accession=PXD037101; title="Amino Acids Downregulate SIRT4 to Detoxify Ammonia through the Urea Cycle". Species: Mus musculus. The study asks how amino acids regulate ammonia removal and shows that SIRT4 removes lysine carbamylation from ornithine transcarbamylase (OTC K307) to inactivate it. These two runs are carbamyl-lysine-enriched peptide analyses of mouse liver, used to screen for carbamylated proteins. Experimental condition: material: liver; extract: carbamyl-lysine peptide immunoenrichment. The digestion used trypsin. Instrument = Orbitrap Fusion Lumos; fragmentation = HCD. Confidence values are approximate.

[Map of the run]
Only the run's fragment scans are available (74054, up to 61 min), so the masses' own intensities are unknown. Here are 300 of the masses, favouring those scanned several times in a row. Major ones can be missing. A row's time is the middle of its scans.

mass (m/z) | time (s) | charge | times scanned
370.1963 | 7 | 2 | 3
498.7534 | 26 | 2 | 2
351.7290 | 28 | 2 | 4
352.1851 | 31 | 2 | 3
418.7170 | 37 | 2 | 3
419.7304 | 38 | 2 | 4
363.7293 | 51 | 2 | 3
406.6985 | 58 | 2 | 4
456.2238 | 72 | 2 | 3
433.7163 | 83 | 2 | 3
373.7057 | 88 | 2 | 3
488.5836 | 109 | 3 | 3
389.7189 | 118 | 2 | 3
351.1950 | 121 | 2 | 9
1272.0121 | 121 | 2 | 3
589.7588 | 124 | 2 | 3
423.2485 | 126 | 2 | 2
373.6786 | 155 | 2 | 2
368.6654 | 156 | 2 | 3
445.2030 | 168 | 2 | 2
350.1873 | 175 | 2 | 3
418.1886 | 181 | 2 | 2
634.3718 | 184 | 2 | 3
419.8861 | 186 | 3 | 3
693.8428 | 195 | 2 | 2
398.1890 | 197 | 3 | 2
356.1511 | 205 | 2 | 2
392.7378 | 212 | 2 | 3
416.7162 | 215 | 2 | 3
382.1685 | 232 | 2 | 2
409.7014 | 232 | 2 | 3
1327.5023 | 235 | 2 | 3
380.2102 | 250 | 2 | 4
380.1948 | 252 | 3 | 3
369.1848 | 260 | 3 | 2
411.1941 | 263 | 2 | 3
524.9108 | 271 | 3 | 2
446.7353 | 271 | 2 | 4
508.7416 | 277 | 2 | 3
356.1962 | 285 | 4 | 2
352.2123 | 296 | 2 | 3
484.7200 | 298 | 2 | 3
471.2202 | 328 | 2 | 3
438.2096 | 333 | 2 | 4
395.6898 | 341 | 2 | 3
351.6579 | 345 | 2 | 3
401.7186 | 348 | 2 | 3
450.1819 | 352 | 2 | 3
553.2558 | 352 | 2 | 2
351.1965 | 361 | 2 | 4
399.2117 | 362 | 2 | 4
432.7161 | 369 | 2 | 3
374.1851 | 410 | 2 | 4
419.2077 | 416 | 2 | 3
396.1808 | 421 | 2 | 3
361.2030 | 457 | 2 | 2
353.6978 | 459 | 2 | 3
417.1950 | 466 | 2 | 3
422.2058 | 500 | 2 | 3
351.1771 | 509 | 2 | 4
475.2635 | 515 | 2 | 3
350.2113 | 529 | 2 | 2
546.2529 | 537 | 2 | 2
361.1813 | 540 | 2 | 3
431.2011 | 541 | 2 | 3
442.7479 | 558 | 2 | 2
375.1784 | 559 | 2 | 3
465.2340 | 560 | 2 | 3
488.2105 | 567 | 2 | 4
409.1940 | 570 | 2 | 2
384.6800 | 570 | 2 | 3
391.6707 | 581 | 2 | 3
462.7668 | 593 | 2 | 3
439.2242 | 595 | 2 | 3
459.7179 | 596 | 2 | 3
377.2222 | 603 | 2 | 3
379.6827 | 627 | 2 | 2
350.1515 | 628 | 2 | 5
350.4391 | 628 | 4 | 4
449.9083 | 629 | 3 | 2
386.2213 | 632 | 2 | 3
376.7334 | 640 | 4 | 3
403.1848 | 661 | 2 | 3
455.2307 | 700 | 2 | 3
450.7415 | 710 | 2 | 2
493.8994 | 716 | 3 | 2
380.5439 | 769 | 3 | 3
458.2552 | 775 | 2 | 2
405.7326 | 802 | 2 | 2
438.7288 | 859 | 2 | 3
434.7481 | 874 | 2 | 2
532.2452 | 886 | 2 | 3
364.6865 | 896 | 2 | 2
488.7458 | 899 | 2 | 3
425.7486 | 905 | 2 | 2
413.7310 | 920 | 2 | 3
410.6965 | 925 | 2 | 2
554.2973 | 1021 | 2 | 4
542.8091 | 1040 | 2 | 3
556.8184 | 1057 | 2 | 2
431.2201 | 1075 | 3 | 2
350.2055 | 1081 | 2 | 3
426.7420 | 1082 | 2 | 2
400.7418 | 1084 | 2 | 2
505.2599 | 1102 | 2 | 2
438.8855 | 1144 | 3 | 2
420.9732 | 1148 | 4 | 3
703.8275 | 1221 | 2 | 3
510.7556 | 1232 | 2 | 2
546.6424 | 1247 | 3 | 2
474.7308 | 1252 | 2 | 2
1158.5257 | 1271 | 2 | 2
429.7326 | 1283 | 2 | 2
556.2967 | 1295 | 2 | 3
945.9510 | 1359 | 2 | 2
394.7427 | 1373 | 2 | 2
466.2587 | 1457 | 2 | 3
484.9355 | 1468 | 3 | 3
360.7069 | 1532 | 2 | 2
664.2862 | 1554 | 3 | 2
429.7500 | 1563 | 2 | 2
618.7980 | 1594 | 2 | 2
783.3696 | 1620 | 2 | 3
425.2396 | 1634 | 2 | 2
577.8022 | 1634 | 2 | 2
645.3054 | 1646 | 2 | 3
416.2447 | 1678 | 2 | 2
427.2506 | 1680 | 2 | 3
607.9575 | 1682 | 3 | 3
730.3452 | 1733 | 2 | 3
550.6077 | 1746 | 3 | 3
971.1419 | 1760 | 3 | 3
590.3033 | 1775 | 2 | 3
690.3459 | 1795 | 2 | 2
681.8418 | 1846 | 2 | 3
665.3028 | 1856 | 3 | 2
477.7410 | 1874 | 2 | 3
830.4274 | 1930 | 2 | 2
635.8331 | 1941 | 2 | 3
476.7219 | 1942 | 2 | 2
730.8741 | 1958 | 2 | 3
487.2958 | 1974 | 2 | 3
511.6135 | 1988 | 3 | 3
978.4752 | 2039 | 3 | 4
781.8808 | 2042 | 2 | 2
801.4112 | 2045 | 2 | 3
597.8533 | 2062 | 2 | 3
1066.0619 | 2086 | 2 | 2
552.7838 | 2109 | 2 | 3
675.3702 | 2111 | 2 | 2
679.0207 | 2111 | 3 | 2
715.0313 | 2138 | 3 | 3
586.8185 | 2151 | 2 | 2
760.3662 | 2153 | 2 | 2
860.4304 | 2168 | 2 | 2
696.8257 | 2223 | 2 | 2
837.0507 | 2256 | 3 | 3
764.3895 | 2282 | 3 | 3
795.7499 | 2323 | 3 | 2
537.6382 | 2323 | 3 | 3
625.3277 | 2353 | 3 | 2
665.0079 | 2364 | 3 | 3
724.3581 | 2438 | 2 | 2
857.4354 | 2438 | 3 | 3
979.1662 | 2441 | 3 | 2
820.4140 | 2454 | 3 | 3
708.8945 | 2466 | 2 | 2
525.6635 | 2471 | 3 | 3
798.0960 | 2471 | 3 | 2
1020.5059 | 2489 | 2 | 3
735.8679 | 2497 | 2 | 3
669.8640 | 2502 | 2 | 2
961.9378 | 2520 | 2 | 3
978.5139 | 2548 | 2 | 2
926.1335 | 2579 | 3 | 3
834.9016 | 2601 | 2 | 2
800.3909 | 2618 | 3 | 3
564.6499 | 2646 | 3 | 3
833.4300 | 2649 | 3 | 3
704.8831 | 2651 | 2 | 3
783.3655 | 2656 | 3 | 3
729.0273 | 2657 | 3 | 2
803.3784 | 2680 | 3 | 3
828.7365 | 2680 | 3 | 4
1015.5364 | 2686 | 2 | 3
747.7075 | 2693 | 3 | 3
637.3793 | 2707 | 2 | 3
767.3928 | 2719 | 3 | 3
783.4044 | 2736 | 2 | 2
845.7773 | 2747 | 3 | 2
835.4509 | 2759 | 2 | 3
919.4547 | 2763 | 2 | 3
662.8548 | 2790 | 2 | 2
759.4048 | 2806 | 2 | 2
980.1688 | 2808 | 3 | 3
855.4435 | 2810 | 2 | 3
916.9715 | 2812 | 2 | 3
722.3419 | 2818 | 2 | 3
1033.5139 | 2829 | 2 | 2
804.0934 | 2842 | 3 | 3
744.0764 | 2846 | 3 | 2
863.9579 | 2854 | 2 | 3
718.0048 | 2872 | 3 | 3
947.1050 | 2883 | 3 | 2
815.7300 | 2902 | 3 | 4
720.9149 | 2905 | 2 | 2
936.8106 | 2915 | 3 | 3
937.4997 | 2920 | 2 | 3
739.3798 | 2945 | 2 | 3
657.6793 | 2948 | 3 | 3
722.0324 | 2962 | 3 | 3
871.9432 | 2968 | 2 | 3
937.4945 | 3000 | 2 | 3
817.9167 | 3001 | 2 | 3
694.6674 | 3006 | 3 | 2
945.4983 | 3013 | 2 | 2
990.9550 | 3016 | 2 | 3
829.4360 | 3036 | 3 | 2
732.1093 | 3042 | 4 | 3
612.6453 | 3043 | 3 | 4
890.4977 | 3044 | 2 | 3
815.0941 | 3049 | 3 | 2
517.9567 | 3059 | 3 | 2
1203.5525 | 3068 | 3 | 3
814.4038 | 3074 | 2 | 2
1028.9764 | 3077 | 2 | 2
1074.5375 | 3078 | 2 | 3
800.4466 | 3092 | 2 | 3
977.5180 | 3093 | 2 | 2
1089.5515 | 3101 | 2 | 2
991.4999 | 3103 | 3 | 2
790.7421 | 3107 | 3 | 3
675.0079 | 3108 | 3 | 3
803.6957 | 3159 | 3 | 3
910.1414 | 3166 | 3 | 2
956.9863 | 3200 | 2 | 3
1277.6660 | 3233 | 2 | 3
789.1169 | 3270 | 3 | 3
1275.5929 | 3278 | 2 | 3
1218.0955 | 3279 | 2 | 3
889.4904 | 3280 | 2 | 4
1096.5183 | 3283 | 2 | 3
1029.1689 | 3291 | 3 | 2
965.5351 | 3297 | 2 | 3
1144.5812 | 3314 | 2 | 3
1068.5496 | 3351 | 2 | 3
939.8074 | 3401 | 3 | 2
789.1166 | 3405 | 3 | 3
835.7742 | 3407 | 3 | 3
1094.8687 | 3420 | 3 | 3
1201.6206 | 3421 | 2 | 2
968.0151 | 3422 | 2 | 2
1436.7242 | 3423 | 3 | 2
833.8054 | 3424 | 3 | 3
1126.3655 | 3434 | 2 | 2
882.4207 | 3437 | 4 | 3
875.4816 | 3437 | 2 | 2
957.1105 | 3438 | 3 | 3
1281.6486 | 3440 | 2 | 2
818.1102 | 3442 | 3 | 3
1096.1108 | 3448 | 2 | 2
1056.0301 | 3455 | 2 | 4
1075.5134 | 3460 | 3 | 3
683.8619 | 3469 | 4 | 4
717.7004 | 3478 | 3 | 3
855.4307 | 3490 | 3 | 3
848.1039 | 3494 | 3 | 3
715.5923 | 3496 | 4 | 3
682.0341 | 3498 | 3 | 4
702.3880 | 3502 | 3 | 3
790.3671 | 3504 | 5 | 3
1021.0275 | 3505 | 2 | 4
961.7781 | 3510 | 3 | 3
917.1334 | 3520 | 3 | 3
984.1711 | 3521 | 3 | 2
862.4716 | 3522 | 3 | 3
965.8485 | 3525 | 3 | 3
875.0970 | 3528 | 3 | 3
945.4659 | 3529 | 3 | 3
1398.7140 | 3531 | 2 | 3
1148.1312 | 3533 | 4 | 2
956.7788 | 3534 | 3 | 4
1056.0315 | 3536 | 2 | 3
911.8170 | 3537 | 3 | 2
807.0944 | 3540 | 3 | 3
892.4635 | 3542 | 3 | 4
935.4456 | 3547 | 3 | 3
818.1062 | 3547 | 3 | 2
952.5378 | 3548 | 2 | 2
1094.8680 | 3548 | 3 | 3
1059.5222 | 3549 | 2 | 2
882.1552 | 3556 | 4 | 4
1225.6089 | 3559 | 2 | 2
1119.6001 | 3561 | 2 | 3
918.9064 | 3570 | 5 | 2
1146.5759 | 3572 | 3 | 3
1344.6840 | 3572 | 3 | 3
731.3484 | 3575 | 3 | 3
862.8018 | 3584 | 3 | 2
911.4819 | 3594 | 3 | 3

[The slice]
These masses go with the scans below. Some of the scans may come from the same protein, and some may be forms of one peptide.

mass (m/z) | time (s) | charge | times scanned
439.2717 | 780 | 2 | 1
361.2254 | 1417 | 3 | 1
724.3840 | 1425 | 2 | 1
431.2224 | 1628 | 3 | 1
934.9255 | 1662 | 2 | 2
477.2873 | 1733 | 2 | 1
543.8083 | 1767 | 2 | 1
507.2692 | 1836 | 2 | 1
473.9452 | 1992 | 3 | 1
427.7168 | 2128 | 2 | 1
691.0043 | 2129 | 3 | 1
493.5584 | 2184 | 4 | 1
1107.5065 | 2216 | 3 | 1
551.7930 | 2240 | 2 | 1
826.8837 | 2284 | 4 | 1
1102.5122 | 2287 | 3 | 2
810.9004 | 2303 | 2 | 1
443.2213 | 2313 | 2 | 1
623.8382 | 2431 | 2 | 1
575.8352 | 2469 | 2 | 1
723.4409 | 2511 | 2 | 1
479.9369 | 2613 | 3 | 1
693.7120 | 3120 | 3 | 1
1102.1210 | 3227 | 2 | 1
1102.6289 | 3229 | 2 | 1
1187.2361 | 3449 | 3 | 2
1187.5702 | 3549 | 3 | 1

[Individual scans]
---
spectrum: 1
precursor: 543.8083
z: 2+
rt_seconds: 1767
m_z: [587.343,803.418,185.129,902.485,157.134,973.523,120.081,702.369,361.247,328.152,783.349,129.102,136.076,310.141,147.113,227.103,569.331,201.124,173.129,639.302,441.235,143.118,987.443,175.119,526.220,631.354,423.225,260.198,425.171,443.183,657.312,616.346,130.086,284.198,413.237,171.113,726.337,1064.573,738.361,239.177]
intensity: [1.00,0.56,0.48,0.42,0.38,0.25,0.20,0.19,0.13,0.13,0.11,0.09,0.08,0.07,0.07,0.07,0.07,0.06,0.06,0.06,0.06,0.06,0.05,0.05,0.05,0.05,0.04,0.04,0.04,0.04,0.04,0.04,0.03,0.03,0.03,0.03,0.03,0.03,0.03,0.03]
Plausible peptides:
1) LAVTDPETIK | 0.99
Fragment assignments: 129.102: y1-H2O | 130.086: y1-NH3 | 143.118: int. AV-CO | 147.113: y1 | 157.134: a2 | 171.113: int. AV | 173.129: int. VT-CO | 185.129: b2 | 201.124: int. VT | 227.103: int. PE | 260.198: y2 | 284.198: b3 | 310.141: int. PET-H2O | 328.152: int. PET | 361.247: y3 | 441.235: int. PETI | 569.331: y5-H2O | 587.343: y5 | 702.369: y6 | 803.418: y7 | 902.485: y8 | 973.523: y9

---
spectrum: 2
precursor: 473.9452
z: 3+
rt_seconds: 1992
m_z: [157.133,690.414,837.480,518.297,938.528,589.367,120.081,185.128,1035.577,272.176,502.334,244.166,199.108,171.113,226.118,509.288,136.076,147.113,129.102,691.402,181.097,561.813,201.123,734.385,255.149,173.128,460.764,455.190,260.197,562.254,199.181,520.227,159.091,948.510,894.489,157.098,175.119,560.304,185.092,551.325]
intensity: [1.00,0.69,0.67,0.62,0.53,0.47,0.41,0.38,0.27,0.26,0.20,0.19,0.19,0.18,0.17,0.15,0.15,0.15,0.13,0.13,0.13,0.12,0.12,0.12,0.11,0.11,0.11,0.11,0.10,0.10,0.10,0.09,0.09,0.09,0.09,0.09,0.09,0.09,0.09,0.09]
Plausible peptides:
1) ALLSPTFTSGK(cam)LK | 0.75
Fragment assignments: 120.081: Imm-F | 129.102: y1-H2O | 147.113: y1 | 157.098: int. SP-CO | 157.133: a2 | 171.113: int. PT-CO | 173.128: int. LS-CO | 181.097: int. PT-H2O | 185.092: int. SP | 185.128: b2 | 199.108: int. PT | 201.123: int. LS | 260.197: y2 | 460.764: y8-H2O++ | 502.334: y4 | 509.288: y9-H2O++ | 518.297: y9++ | 561.813: y10++ | 589.367: y5 | 690.414: y6 | 837.480: y7 | 938.528: y8 | 1035.577: y9

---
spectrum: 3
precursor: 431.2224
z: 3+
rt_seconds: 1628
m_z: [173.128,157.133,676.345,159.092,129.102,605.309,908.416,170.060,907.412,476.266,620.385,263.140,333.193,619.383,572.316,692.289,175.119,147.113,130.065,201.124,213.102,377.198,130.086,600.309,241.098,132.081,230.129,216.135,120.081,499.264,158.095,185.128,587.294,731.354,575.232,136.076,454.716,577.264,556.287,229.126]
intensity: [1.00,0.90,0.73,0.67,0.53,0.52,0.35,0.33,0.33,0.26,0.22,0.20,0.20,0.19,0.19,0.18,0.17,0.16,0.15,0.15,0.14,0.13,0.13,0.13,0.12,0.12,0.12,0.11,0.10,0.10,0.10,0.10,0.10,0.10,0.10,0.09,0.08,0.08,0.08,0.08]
Plausible peptides:
1) AISISKDDEWK | 0.99
Fragment assignments: 129.102: y1-H2O | 130.086: y1-NH3 | 147.113: y1 | 157.133: a2 | 159.092: Imm-W | 185.128: b2 | 333.193: y2 | 577.264: y4 | 692.289: y5 | 907.412: y7 | 908.416: y7 M+1

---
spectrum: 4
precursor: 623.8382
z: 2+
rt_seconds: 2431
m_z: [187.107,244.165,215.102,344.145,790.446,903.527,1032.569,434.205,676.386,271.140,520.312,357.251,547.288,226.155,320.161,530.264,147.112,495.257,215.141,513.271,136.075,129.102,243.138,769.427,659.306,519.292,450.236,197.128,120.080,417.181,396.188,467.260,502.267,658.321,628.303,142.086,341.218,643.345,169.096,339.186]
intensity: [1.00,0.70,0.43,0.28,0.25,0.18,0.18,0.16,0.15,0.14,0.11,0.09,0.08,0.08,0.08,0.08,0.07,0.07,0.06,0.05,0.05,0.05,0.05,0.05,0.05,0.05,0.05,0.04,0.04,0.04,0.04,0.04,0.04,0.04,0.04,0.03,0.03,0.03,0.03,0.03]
Plausible peptides:
1) DVELNGVYIPK | 0.99
Fragment assignments: 129.102: y1-H2O | 136.075: Imm-Y | 147.112: y1 | 187.107: a2 | 215.102: b2 | 226.155: y2-H2O | 244.165: y2 | 271.140: int. NGV | 320.161: int. GVY | 344.145: b3 | 357.251: y3 | 434.205: int. NGVY | 520.312: y4 | 790.446: y7 | 903.527: y8 | 1032.569: y9

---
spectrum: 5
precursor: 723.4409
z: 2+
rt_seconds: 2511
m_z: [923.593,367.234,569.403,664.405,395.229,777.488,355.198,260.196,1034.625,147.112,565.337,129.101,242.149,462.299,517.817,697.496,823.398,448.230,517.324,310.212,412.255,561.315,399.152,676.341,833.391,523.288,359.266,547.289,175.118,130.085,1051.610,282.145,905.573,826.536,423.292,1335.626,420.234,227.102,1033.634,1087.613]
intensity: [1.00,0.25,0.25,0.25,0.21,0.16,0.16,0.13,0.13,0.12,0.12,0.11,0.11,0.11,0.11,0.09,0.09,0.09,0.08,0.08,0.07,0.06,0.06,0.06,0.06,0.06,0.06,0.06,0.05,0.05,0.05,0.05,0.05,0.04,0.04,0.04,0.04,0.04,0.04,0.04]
Plausible peptides:
1) (pyro)-QGLLQPEKPIVLK | 0.50
2) (pyro)-QGILQPEKPIVLK | 0.50
Fragment assignments (best match): 129.101: y1-H2O | 130.085: y1-NH3 | 147.112: y1 | 227.102: int. PE | 242.149: int. LQ | 260.196: y2 | 282.145: b3 | 310.212: int. PIV | 355.198: int. PEK | 359.266: y3 | 367.234: a4 | 395.229: b4 | 412.255: int. GLLQ | 462.299: y8++ | 517.324: y9-H2O++ | 517.817: y9-NH3++ | 523.288: b5 | 565.337: int. PEKPI | 569.403: y5 | 664.405: int. PEKPIV | 697.496: y6 | 826.536: y7 | 905.573: y8-H2O | 923.593: y8 | 1033.634: y9-H2O | 1034.625: y9-NH3 | 1087.613: b10

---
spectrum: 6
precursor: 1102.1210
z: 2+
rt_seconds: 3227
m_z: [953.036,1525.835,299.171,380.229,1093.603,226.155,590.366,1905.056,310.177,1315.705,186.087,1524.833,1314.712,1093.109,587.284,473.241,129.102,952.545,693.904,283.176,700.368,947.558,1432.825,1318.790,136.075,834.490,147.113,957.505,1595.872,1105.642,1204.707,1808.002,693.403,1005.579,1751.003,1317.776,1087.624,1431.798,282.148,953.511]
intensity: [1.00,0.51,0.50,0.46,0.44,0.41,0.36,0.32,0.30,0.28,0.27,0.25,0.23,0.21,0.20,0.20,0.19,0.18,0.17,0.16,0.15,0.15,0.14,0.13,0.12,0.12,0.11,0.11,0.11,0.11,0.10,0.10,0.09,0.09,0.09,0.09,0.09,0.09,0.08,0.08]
Plausible peptides:
1) QGIPGPKPLPFLGTVLNYYK via the M+1 peak | 0.99
Fragment assignments: 129.102: y1-H2O | 136.075: Imm-Y | 147.113: y1 | 186.087: b2 | 282.148: b3-NH3 | 283.176: int. GPK | 299.171: b3 | 310.177: y2 | 380.229: int. PGPK | 473.241: y3 | 587.284: y4 | 590.366: int. PGPKPL | 693.403: b14-H2O++ | 693.904: b14-H2O++ M+1 | 700.368: y5 | 952.545: y17++ | 957.505: y8 | 1093.109: parent-NH3++ | 1093.603: parent-NH3++ M+1 | 1314.712: y11 | 1315.705: y11 M+1

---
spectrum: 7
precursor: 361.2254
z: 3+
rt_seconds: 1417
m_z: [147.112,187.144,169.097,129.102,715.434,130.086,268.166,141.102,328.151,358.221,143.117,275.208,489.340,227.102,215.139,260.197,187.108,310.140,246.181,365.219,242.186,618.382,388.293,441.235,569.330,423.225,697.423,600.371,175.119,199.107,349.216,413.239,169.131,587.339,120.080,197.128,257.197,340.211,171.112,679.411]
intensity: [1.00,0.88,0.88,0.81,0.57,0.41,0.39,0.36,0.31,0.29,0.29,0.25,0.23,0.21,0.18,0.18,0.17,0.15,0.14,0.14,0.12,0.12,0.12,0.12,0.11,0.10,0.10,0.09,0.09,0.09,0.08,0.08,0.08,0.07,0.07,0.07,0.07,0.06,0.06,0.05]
Plausible peptides:
1) VPAVPETLKK | 0.99
Fragment assignments: 129.102: y1-H2O | 130.086: y1-NH3 | 147.112: y1 | 169.131: a2 | 197.128: b2 | 257.197: y2-H2O | 268.166: b3 | 275.208: y2 | 310.140: int. PET-H2O | 328.151: int. PET | 349.216: y6-H2O++ | 358.221: y6++ | 365.219: int. PAVP | 388.293: y3 | 441.235: int. PETL | 489.340: y4 | 569.330: int. PETLK | 600.371: y5-H2O | 618.382: y5 | 697.423: y6-H2O | 715.434: y6

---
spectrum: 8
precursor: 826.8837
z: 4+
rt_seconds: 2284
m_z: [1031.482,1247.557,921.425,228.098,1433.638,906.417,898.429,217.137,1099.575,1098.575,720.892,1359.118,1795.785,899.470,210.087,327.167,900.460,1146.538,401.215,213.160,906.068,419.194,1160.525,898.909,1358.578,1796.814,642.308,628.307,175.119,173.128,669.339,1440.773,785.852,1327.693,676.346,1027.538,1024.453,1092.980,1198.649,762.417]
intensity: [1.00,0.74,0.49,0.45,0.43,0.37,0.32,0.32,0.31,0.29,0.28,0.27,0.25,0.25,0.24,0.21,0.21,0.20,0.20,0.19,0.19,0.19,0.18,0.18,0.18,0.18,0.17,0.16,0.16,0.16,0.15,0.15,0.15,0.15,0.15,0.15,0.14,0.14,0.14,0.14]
Plausible peptides:
1) GSTVMIPSYALHHDPQHWSEPEEFQPER | 0.90
Fragment assignments: 175.119: y1 | 228.098: b3-H2O | 327.167: b4-H2O | 401.215: y3 | 419.194: int. STVM | 669.339: int. PSYALH | 676.346: y5 | 785.852: y12++ | 1024.453: y16++ | 1031.482: y8 | 1092.980: y17++ | 1160.525: y9 | 1247.557: y10 | 1433.638: y11

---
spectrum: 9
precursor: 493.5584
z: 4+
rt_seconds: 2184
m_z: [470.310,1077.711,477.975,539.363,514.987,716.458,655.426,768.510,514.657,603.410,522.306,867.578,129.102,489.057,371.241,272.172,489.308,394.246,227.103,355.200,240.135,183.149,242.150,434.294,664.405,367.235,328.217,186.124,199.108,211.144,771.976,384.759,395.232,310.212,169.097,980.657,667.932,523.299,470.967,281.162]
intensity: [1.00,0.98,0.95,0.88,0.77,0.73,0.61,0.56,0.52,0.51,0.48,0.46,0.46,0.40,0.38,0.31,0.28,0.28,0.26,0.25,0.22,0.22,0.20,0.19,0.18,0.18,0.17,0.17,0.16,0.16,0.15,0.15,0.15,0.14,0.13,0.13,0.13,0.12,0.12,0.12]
Plausible peptides:
1) QGLLQPEKPIVLK(cam)VVPR | 0.65
2) QGILQPEKPIVLK(cam)VVPR | 0.20
Fragment assignments (best match): 183.149: int. PI-CO | 186.124: y3++ | 199.108: int. PE-CO | 211.144: int. PI | 227.103: int. PE | 242.150: int. LQ | 272.172: y2 | 281.162: b3-H2O | 310.212: int. PIV | 328.217: y5++ | 355.200: int. PEK | 371.241: y3 | 384.759: y6++ | 394.246: b4-H2O | 395.232: b4-NH3 | 434.294: y7++ | 470.310: y4 | 477.975: y12+++ | 489.057: parent-H2O++++ | 489.308: parent-NH3++++ | 522.306: b5-H2O | 539.363: y9++ | 603.410: y10++ | 655.426: y5 | 664.405: int. PEKPIV | 667.932: y11++ | 716.458: y12++ | 768.510: y6 | 771.976: y13-NH3++ | 867.578: y7 | 980.657: y8 | 1077.711: y9

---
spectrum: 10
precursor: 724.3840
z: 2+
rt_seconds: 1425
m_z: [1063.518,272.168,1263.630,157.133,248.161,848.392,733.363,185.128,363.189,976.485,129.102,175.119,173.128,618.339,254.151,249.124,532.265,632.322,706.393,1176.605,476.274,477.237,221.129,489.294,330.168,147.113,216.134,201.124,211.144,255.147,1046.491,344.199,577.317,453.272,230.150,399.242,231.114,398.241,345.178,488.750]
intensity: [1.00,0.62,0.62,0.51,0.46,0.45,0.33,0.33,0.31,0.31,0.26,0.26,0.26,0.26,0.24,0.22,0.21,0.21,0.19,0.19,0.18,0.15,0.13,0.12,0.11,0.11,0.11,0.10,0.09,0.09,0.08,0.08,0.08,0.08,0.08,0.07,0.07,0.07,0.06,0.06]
Relative to scan 3, this peptide measures about 156.11 Da heavier. Recurring here: scan 3's b2. Moved by the same mass: that scan's y2 to 489.294 (y3 here), y4 to 733.363 (y5 here), y5 to 848.392 (y6 here), y7 to 1063.518 (y8 here).
Plausible peptides:
1) AISISKDDEWKR | 0.99
Fragment assignments: 157.133: a2 | 173.128: int. IS-CO | 175.119: y1 | 185.128: b2 | 201.124: int. IS | 216.134: int. SK | 254.151: b3-H2O | 488.750: y7++ | 489.294: y3 | 532.265: y8++ | 618.339: y4 | 632.322: y10++ | 733.363: y5 | 848.392: y6 | 976.485: y7 | 1046.491: y8-NH3 | 1063.518: y8 | 1176.605: y9 | 1263.630: y10

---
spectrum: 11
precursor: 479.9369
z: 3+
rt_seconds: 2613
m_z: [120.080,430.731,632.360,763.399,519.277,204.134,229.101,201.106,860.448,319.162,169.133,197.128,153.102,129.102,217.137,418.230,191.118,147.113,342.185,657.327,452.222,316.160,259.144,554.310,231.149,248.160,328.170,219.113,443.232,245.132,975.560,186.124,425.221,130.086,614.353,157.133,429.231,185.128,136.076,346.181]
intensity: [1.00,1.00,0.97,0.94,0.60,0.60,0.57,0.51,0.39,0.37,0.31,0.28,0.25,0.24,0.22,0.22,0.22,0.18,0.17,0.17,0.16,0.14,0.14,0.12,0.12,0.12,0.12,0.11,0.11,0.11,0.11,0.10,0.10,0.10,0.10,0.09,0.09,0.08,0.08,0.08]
Plausible peptides:
1) FALMNMK(cam)LALTK | 0.35
Fragment assignments: 120.080: Imm-F | 129.102: y1-H2O | 130.086: y1-NH3 | 147.113: y1 | 191.118: a2 | 201.106: b2-H2O | 219.113: b2 | 248.160: y2 | 975.560: y8

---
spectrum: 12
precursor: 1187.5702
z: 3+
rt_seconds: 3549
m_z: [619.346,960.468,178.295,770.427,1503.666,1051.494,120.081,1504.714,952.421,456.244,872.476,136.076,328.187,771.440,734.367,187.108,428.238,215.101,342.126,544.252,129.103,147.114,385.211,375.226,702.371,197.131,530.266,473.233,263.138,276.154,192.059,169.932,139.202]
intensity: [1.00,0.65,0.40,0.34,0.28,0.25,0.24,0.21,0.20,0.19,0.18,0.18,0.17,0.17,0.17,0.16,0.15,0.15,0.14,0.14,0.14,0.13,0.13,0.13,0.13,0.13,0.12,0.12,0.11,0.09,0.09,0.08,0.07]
Plausible peptides:
1) DVLGAYSMDVITSTSFGVNVDSLNNPEDPFVEK via the M+1 peak | 0.85
Fragment assignments: 120.081: Imm-F | 129.103: y1-H2O | 136.076: Imm-Y | 147.114: y1 | 187.108: a2 | 215.101: b2 | 276.154: y2 | 328.187: b3 | 375.226: y3 | 385.211: b4 | 456.244: b5 | 619.346: y5 | 734.367: y6 | 952.421: b9 | 960.468: y8 | 1051.494: b10 | 1503.666: y13

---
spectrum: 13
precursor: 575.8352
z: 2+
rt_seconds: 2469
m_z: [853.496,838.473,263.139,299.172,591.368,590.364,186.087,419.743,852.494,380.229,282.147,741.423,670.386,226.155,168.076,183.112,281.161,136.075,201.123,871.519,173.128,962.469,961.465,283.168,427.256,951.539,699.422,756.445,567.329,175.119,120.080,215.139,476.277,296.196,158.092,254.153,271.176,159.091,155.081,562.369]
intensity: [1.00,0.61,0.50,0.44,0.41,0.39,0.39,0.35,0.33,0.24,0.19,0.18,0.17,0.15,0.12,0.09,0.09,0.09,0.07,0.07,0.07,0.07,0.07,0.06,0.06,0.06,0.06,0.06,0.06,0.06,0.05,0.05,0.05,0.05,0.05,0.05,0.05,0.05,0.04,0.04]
Plausible peptides:
1) QGIPGPKPLPF | 0.45
Fragment assignments: 120.080: Imm-F | 158.092: a2 | 168.076: b2-H2O | 186.087: b2 | 263.139: y2 | 271.176: a3 | 281.161: b3-H2O | 282.147: b3-NH3 | 299.172: b3 | 380.229: int. PGPK | 567.329: parent-NH3++ | 590.364: int. PGPKPL | 852.494: y8 | 871.519: b9-NH3

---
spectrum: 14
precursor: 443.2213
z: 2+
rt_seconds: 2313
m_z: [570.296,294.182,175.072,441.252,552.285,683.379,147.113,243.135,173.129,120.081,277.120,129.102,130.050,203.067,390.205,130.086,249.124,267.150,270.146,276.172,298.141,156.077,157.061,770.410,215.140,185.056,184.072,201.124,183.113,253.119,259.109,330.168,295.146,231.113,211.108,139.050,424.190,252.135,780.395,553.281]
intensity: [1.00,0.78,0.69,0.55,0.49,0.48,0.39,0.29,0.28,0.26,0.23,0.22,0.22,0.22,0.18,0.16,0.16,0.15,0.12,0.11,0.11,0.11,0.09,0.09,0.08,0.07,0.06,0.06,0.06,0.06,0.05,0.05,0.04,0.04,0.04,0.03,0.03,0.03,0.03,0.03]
Plausible peptides:
1) DSIEFFK | 0.99
Fragment assignments: 120.081: Imm-F | 129.102: y1-H2O | 130.086: y1-NH3 | 147.113: y1 | 173.129: int. SI-CO | 175.072: a2 | 183.113: int. SI-H2O | 185.056: b2-H2O | 201.124: int. SI | 203.067: b2 | 215.140: int. IE-CO | 243.135: int. IE | 249.124: int. EF-CO | 259.109: int. EF-H2O | 267.150: int. FF-CO | 276.172: y2-H2O | 277.120: int. EF | 294.182: y2 | 295.146: int. FF | 298.141: b3-H2O | 330.168: int. SIE | 390.205: int. IEF | 424.190: int. EFF | 441.252: y3 | 552.285: y4-H2O | 570.296: y4 | 683.379: y5 | 770.410: y6

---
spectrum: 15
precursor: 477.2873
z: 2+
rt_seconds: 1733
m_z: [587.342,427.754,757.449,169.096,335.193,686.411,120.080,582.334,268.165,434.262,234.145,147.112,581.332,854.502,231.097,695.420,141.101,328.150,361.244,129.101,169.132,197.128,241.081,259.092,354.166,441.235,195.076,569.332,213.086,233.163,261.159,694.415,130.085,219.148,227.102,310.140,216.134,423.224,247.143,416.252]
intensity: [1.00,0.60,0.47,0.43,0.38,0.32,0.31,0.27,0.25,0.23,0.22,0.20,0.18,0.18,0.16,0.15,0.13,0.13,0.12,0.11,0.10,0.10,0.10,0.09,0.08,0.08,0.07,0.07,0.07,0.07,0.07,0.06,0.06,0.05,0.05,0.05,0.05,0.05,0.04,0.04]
Compared with scan 7, the neutral mass is about 128.09 Da lighter. The peaks in common include scan 7's b2, b3 and y1. Shifted by that mass: scan 7's y4 to 361.244 (y3 here), y6 to 587.342 (y5 here).
Plausible peptides:
1) VPAVPETLK | 0.99
Fragment assignments: 129.101: y1-H2O | 130.085: y1-NH3 | 141.101: int. PA-CO | 147.112: y1 | 169.096: int. PA | 169.132: a2 | 197.128: b2 | 213.086: int. ET-H2O | 227.102: int. PE | 231.097: int. ET | 268.165: b3 | 310.140: int. PET-H2O | 328.150: int. PET | 335.193: y6-NH3++ | 361.244: y3 | 427.754: y8++ | 441.235: int. PETL | 569.332: y5-H2O | 587.342: y5 | 686.411: y6 | 757.449: y7 | 854.502: y8

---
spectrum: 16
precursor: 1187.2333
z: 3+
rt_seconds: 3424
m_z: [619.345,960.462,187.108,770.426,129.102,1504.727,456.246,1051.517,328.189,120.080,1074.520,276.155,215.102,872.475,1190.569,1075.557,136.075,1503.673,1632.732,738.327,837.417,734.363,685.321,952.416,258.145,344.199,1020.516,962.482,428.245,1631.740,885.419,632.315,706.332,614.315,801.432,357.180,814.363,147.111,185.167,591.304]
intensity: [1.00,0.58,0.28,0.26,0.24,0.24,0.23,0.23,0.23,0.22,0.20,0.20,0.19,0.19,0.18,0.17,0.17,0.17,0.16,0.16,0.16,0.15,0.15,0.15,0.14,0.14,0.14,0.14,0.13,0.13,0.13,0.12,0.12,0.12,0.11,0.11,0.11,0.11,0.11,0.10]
Plausible peptides:
1) DVLGAYSMDVITSTSFGVNVDSLNNPEDPFVEK | 0.90
Fragment assignments: 120.080: Imm-F | 129.102: y1-H2O | 136.075: Imm-Y | 147.111: y1 | 187.108: a2 | 215.102: b2 | 258.145: y2-H2O | 276.155: y2 | 328.189: b3 | 344.199: int. PFV | 456.246: b5 | 619.345: y5 | 685.321: int. PEDPFV | 706.332: b7 | 734.363: y6 | 952.416: b9 | 960.462: y8 | 1074.520: y9 | 1503.673: y13

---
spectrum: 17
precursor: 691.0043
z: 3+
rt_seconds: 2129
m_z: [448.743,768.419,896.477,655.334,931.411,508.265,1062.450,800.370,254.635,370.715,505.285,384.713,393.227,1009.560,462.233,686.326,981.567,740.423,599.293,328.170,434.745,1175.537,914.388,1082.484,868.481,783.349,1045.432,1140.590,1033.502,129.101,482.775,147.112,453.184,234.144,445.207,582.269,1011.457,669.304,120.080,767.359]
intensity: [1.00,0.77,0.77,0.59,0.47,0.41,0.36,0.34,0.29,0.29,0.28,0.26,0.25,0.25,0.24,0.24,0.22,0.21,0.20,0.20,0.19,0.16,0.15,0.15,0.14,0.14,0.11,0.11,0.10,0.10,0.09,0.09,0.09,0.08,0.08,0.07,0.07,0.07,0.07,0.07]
Plausible peptides:
1) HRVDFLQLMMNSHNNSK | 0.99
Fragment assignments: 120.080: Imm-F | 129.101: y1-H2O | 147.112: y1 | 234.144: y2 | 254.635: b4++ | 328.170: b5++ | 384.713: b6++ | 445.207: y4-NH3 | 448.743: b7++ | 453.184: int. NSHN | 462.233: y4 | 505.285: b8++ | 508.265: b4 | 582.269: y5-NH3 | 599.293: y5 | 655.334: b5 | 669.304: y6-NH3 | 686.326: y6 | 740.423: a6 | 768.419: b6 | 783.349: y7-NH3 | 800.370: y7 | 868.481: a7 | 896.477: b7 | 914.388: y8-NH3 | 931.411: y8 | 981.567: a8 | 1009.560: b8 | 1045.432: y9-NH3 | 1062.450: y9 | 1175.537: y10

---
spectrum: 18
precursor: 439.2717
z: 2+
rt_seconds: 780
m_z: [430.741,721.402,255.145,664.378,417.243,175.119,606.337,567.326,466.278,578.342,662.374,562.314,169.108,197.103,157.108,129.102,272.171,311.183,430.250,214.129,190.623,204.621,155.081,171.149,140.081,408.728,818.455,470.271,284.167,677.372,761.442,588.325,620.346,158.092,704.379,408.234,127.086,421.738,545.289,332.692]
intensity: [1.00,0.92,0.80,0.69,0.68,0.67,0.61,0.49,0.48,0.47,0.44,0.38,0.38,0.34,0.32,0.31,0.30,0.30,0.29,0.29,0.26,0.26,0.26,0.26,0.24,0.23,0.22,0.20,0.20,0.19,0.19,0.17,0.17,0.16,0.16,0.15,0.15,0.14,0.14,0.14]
Plausible peptides:
1) VVGRPPPR | 0.90
Fragment assignments: 157.108: y1-H2O | 158.092: y1-NH3 | 171.149: a2 | 175.119: y1 | 255.145: y2-NH3 | 272.171: y2 | 311.183: int. GRP | 408.234: int. GRPP | 466.278: y4 | 662.374: y6-NH3 | 761.442: y7-NH3

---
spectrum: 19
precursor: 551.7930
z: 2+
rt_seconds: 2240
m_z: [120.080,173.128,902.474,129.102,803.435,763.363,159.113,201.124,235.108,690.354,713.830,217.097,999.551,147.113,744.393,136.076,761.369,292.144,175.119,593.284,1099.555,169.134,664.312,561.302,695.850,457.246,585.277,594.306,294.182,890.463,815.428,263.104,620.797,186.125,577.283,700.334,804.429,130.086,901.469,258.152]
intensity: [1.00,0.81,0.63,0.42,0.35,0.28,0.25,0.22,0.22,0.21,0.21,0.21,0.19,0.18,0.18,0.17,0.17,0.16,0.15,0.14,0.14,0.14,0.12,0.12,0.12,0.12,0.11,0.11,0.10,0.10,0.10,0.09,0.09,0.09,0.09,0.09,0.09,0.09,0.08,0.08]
Plausible peptides:
1) SLSASSLFYK | 0.98
Fragment assignments: 120.080: Imm-F | 129.102: y1-H2O | 130.086: y1-NH3 | 136.076: Imm-Y | 147.113: y1 | 173.128: a2 | 201.124: b2 | 457.246: y3 | 744.393: y6 | 815.428: y7

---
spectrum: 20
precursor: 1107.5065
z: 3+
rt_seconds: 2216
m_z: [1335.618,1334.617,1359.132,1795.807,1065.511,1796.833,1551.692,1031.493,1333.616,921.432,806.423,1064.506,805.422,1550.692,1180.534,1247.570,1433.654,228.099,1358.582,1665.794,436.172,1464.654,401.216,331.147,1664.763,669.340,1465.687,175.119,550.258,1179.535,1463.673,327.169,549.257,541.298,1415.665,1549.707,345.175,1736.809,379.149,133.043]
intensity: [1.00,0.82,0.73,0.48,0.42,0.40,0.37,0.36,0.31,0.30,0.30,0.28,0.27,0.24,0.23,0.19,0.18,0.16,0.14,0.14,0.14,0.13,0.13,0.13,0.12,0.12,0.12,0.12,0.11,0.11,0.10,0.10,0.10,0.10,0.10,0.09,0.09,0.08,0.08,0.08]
Relative to scan 8, this peptide measures about 15.99 Da heavier. Shared peaks include scan 8's y1, y3, y8, y10 and y11.
Plausible peptides:
1) GSTVM(ox)IPSYALHHDPQHWSEPEEFQPER | 0.90
Fragment assignments: 175.119: y1 | 228.099: b3-H2O | 327.169: b4-H2O | 345.175: b4 | 401.216: y3 | 541.298: b6-CH4SO | 1031.493: y8 | 1247.570: y10 | 1433.654: y11 | 1795.807: y14

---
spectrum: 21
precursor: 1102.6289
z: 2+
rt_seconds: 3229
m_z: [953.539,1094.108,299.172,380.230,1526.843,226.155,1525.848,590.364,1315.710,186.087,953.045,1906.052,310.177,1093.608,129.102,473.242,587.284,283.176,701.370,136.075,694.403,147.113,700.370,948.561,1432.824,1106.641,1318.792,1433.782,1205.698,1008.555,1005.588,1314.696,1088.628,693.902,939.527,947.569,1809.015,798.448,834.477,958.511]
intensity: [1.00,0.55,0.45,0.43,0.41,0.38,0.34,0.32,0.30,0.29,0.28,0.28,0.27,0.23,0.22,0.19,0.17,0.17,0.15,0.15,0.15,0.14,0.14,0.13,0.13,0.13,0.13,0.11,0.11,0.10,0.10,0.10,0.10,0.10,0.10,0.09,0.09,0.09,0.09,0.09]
Plausible peptides:
1) QGIPGPKPLPFLGTVLNYYK via the M+2 peak | 0.90
Fragment assignments: 129.102: y1-H2O | 136.075: Imm-Y | 147.113: y1 | 186.087: b2 | 283.176: int. GPK | 299.172: b3 | 310.177: y2 | 380.230: int. PGPK | 473.242: y3 | 587.284: y4 | 590.364: int. PGPKPL | 693.902: b14-NH3++ | 694.403: b14-NH3++ M+1 | 700.370: y5 | 701.370: y5 M+1 | 1314.696: y11 | 1315.710: y11 M+1

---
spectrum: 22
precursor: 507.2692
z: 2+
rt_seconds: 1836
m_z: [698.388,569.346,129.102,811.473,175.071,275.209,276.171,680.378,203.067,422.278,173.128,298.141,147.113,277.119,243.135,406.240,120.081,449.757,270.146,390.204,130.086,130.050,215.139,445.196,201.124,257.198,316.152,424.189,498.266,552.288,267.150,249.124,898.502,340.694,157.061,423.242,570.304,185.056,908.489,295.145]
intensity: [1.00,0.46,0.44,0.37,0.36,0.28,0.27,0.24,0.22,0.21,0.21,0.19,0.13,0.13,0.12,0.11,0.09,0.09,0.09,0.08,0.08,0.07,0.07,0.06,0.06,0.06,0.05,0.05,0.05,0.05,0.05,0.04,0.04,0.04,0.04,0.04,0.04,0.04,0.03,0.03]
Relative to scan 14, the neutral mass is about 128.10 Da heavier. The peaks in common include that scan's b2 and y1. Moved by the same mass: scan 14's y2 to 422.278 (y3 here), y3 to 569.346 (y4 here), y4 to 698.388 (y5 here), y5 to 811.473 (y6 here), y6 to 898.502 (y7 here).
Plausible peptides:
1) DSIEFFKK | 0.99
Fragment assignments: 120.081: Imm-F | 129.102: y1-H2O | 130.086: y1-NH3 | 147.113: y1 | 173.128: int. SI-CO | 175.071: a2 | 185.056: b2-H2O | 201.124: int. SI | 203.067: b2 | 215.139: int. IE-CO | 243.135: int. IE | 249.124: int. EF-CO | 257.198: y2-H2O | 267.150: int. FF-CO | 275.209: y2 | 276.171: int. FK | 277.119: int. EF | 295.145: int. FF | 298.141: b3-H2O | 316.152: b3 | 340.694: y5-H2O++ | 390.204: int. IEF | 406.240: y6++ | 422.278: y3 | 423.242: int. FFK | 424.189: int. EFF | 445.196: b4 | 449.757: y7++ | 498.266: parent-H2O++ | 552.288: int. EFFK | 569.346: y4 | 680.378: y5-H2O | 698.388: y5 | 811.473: y6 | 898.502: y7

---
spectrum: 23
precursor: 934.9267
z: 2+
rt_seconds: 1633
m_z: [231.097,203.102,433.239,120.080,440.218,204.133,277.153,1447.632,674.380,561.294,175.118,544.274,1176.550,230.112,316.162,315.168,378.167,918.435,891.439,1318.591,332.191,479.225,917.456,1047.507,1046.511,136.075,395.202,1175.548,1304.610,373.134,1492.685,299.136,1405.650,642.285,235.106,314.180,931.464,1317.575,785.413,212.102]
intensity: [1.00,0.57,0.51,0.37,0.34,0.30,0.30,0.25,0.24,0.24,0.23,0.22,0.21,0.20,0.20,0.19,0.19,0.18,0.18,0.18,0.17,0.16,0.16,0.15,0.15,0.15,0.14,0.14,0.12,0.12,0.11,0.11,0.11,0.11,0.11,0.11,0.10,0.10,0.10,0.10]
Plausible peptides:
1) TEFSTQEDEQLQTQGK | 0.99
Fragment assignments: 120.080: Imm-F | 203.102: a2 | 204.133: y2 | 212.102: int. TQ-H2O | 230.112: int. TQ | 231.097: b2 | 235.106: int. FS | 314.180: y3-H2O | 315.168: y3-NH3 | 332.191: y3 | 373.134: int. QED | 378.167: b3 | 433.239: y4 | 544.274: y5-NH3 | 561.294: y5 | 674.380: y6 | 785.413: y7-NH3 | 1046.511: y9 | 1047.507: y9 M+1 | 1175.548: y10

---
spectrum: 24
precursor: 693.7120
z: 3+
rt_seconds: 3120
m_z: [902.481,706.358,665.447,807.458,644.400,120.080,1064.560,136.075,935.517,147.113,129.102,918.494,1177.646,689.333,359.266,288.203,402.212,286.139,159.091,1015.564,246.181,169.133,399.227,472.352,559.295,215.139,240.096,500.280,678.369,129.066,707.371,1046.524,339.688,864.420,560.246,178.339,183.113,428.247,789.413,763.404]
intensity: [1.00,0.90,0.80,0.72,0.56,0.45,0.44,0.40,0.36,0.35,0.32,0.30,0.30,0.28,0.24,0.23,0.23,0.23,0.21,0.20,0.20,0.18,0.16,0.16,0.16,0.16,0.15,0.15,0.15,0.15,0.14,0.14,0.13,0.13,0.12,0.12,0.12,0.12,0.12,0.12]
Plausible peptides:
1) LK(cam)EMFPVIEQYGDILVK | 0.65
2) (cam)-LKEMFPVIEQYGDILVK | 0.10
Fragment assignments (best match): 120.080: Imm-F | 129.102: y1-H2O | 136.075: Imm-Y | 147.113: y1 | 246.181: y2 | 286.139: int. GDI | 359.266: y3 | 399.227: int. GDIL | 402.212: b6++ | 428.247: b3 | 472.352: y4 | 559.295: b4 | 644.400: y6 | 678.369: a5 | 689.333: b5-NH3 | 706.358: b5 | 807.458: y7 | 902.481: b7 | 918.494: y8-NH3 | 935.517: y8 | 1015.564: b8 | 1064.560: y9 | 1177.646: y10

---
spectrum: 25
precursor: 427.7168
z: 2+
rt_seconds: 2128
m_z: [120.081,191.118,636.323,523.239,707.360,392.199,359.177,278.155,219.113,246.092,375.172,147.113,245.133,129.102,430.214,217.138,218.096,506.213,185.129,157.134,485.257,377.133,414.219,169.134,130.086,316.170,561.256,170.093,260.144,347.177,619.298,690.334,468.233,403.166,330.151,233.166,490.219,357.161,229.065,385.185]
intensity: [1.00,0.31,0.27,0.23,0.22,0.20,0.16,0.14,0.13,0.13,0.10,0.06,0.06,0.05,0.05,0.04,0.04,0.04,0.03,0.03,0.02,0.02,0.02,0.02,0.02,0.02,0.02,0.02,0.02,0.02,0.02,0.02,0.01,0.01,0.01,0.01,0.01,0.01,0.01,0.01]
Plausible peptides:
1) FALMNMK | 0.99
Fragment assignments: 120.081: Imm-F | 129.102: y1-H2O | 130.086: y1-NH3 | 147.113: y1 | 157.134: int. AL-CO | 185.129: int. AL | 191.118: a2 | 217.138: int. LM-CO | 218.096: int. MN-CO | 219.113: b2 | 245.133: int. LM | 246.092: int. MN | 260.144: y2-H2O | 278.155: y2 | 316.170: int. ALM | 359.177: int. LMN | 375.172: y3-NH3 | 377.133: int. MNM | 392.199: y3 | 430.214: int. ALMN | 490.219: int. LMNM | 506.213: y4-NH3 | 523.239: y4 | 619.298: y5-NH3 | 636.323: y5 | 690.334: y6-NH3 | 707.360: y6

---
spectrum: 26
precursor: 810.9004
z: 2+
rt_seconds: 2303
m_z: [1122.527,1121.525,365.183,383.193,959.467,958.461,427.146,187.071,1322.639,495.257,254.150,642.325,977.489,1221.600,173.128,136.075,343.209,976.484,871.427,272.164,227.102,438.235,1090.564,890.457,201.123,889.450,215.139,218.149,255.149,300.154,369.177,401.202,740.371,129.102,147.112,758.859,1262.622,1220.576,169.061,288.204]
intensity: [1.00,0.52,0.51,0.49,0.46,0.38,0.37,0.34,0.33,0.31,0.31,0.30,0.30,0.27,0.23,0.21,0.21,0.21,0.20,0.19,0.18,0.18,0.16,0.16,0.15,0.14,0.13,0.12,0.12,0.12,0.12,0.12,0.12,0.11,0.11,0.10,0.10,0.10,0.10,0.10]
Plausible peptides:
1) EGITVYSTQFGGYAK | 0.99
Fragment assignments: 129.102: y1-H2O | 136.075: Imm-Y | 147.112: y1 | 169.061: b2-H2O | 187.071: b2 | 201.123: y2-NH3 | 215.139: int. IT | 218.149: y2 | 272.164: a3 | 300.154: b3 | 383.193: b4-H2O | 401.202: b4 | 438.235: y4 | 495.257: y5 | 642.325: y6 | 871.427: y8 | 958.461: y9 | 959.467: y9 M+1 | 1121.525: y10 | 1220.576: y11

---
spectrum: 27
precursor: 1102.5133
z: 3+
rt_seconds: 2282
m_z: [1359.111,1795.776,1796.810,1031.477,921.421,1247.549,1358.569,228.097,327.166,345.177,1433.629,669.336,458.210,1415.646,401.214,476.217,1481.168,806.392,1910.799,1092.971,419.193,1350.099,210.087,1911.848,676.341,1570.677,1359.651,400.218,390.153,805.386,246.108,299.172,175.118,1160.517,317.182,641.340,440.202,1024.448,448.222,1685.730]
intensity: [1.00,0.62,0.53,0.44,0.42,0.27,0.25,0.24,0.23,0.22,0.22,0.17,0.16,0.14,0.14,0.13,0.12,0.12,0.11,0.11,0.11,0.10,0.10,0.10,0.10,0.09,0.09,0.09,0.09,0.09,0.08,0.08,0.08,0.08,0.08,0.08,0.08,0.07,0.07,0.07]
Plausible peptides:
1) GSTVMIPSYALHHDPQHWSEPEEFQPER via the M+1 peak | 0.70
2) GSTVMIPSYALHHDPQ(deam)HWSEPEEFQPER | 0.30
Fragment assignments (best match): 175.118: y1 | 228.097: b3-H2O | 246.108: b3 | 317.182: a4 | 327.166: b4-H2O | 345.177: b4 | 390.153: int. HHD | 401.214: y3 | 419.193: int. STVM | 448.222: a5 | 458.210: b5-H2O | 476.217: b5 | 669.336: int. PSYALH | 676.341: y5 | 805.386: y6 | 806.392: y6 M+1 | 1024.448: y16++ | 1031.477: y8 | 1092.971: y17++ | 1160.517: y9 | 1247.549: y10 | 1350.099: y22-NH3++ | 1433.629: y11 | 1570.677: y12 | 1795.776: y14

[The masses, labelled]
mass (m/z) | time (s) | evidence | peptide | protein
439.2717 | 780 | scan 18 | VVGRPPPR | Mogs
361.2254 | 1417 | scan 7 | VPAVPETLKK | Rpl7
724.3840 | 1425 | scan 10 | AISISKDDEWKR | Cyp3a11
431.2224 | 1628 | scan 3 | AISISKDDEWK | Cyp3a11
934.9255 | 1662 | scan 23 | TEFSTQEDEQLQTQGK | Phyhd1
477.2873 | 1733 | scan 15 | VPAVPETLK | Rpl7
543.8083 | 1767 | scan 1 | LAVTDPETIK | Cyp3a11
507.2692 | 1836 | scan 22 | DSIEFFKK | Cyp3a11 (or a close relative)
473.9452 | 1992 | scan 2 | ALLSPTFTSGK(cam)LK (uncertain) | Cyp3a11 (or a close relative), if the peptide is right
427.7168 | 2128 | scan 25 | FALMNMK | Cyp3a11 (or a close relative)
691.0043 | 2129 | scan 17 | HRVDFLQLMMNSHNNSK | Cyp3a11
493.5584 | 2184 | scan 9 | QGLLQPEKPIVLK(cam)VVPR (I or L uncertain) | Cyp3a11 (or a close relative)
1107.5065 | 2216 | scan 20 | GSTVM(ox)IPSYALHHDPQHWSEPEEFQPER | Cyp3a11
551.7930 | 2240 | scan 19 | SLSASSLFYK | Mogs
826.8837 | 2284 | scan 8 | GSTVMIPSYALHHDPQHWSEPEEFQPER | Cyp3a11
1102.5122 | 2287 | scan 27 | GSTVMIPSYALHHDPQHWSEPEEFQPER via the M+1 peak (uncertain) | Cyp3a11
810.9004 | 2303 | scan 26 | EGITVYSTQFGGYAK | Hebp1
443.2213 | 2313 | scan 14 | DSIEFFK | Cyp3a11 (or a close relative)
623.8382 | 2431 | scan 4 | DVELNGVYIPK | Cyp3a11 (or a close relative)
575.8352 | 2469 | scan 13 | QGIPGPKPLPF (only a guess) | Cyp3a11 (or a close relative), if the peptide is right
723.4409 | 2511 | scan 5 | (pyro)-QGLLQPEKPIVLK (I or L uncertain) | Cyp3a11 (or a close relative)
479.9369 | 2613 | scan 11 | FALMNMK(cam)LALTK (only a guess) | Cyp3a11, if the peptide is right
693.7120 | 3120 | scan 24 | LK(cam)EMFPVIEQYGDILVK (uncertain) | Cyp3a11 (or a close relative), if the peptide is right
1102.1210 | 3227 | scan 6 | QGIPGPKPLPFLGTVLNYYK via the M+1 peak | Cyp3a11 (or a close relative)
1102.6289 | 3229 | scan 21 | QGIPGPKPLPFLGTVLNYYK via the M+2 peak | Cyp3a11 (or a close relative)
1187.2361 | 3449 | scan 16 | DVLGAYSMDVITSTSFGVNVDSLNNPEDPFVEK | Cyp3a11
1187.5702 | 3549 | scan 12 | DVLGAYSMDVITSTSFGVNVDSLNNPEDPFVEK via the M+1 peak | Cyp3a11

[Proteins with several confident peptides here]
- Scans 1, 3, 4, 5, 6, 8, 9, 10, 12, 14, 16, 17, 20, 21, 22, 25 and 27: 13 peptides of Cytochrome P450 3A11 (Cyp3a11, Q64459). These scans cover residues 36-55, 82-91, 117-128, 174-206, 244-251, 267-283, 381-419, 448-454 and 481-497 of its 504 residues. 7 of the peptides could also come from a close relative. Scans 2, 11, 13 and 24 may belong here too.
- Scans 7 and 15: 2 peptides of Large ribosomal subunit protein uL30 (Rpl7, P14148). These scans cover residues 33-42 of its 270 residues.
- Scans 18 and 19: 2 peptides of Mannosyl-oligosaccharide glucosidase (Mogs, Q80UM7). These scans cover residues 672-679 and 727-736 of its 834 residues.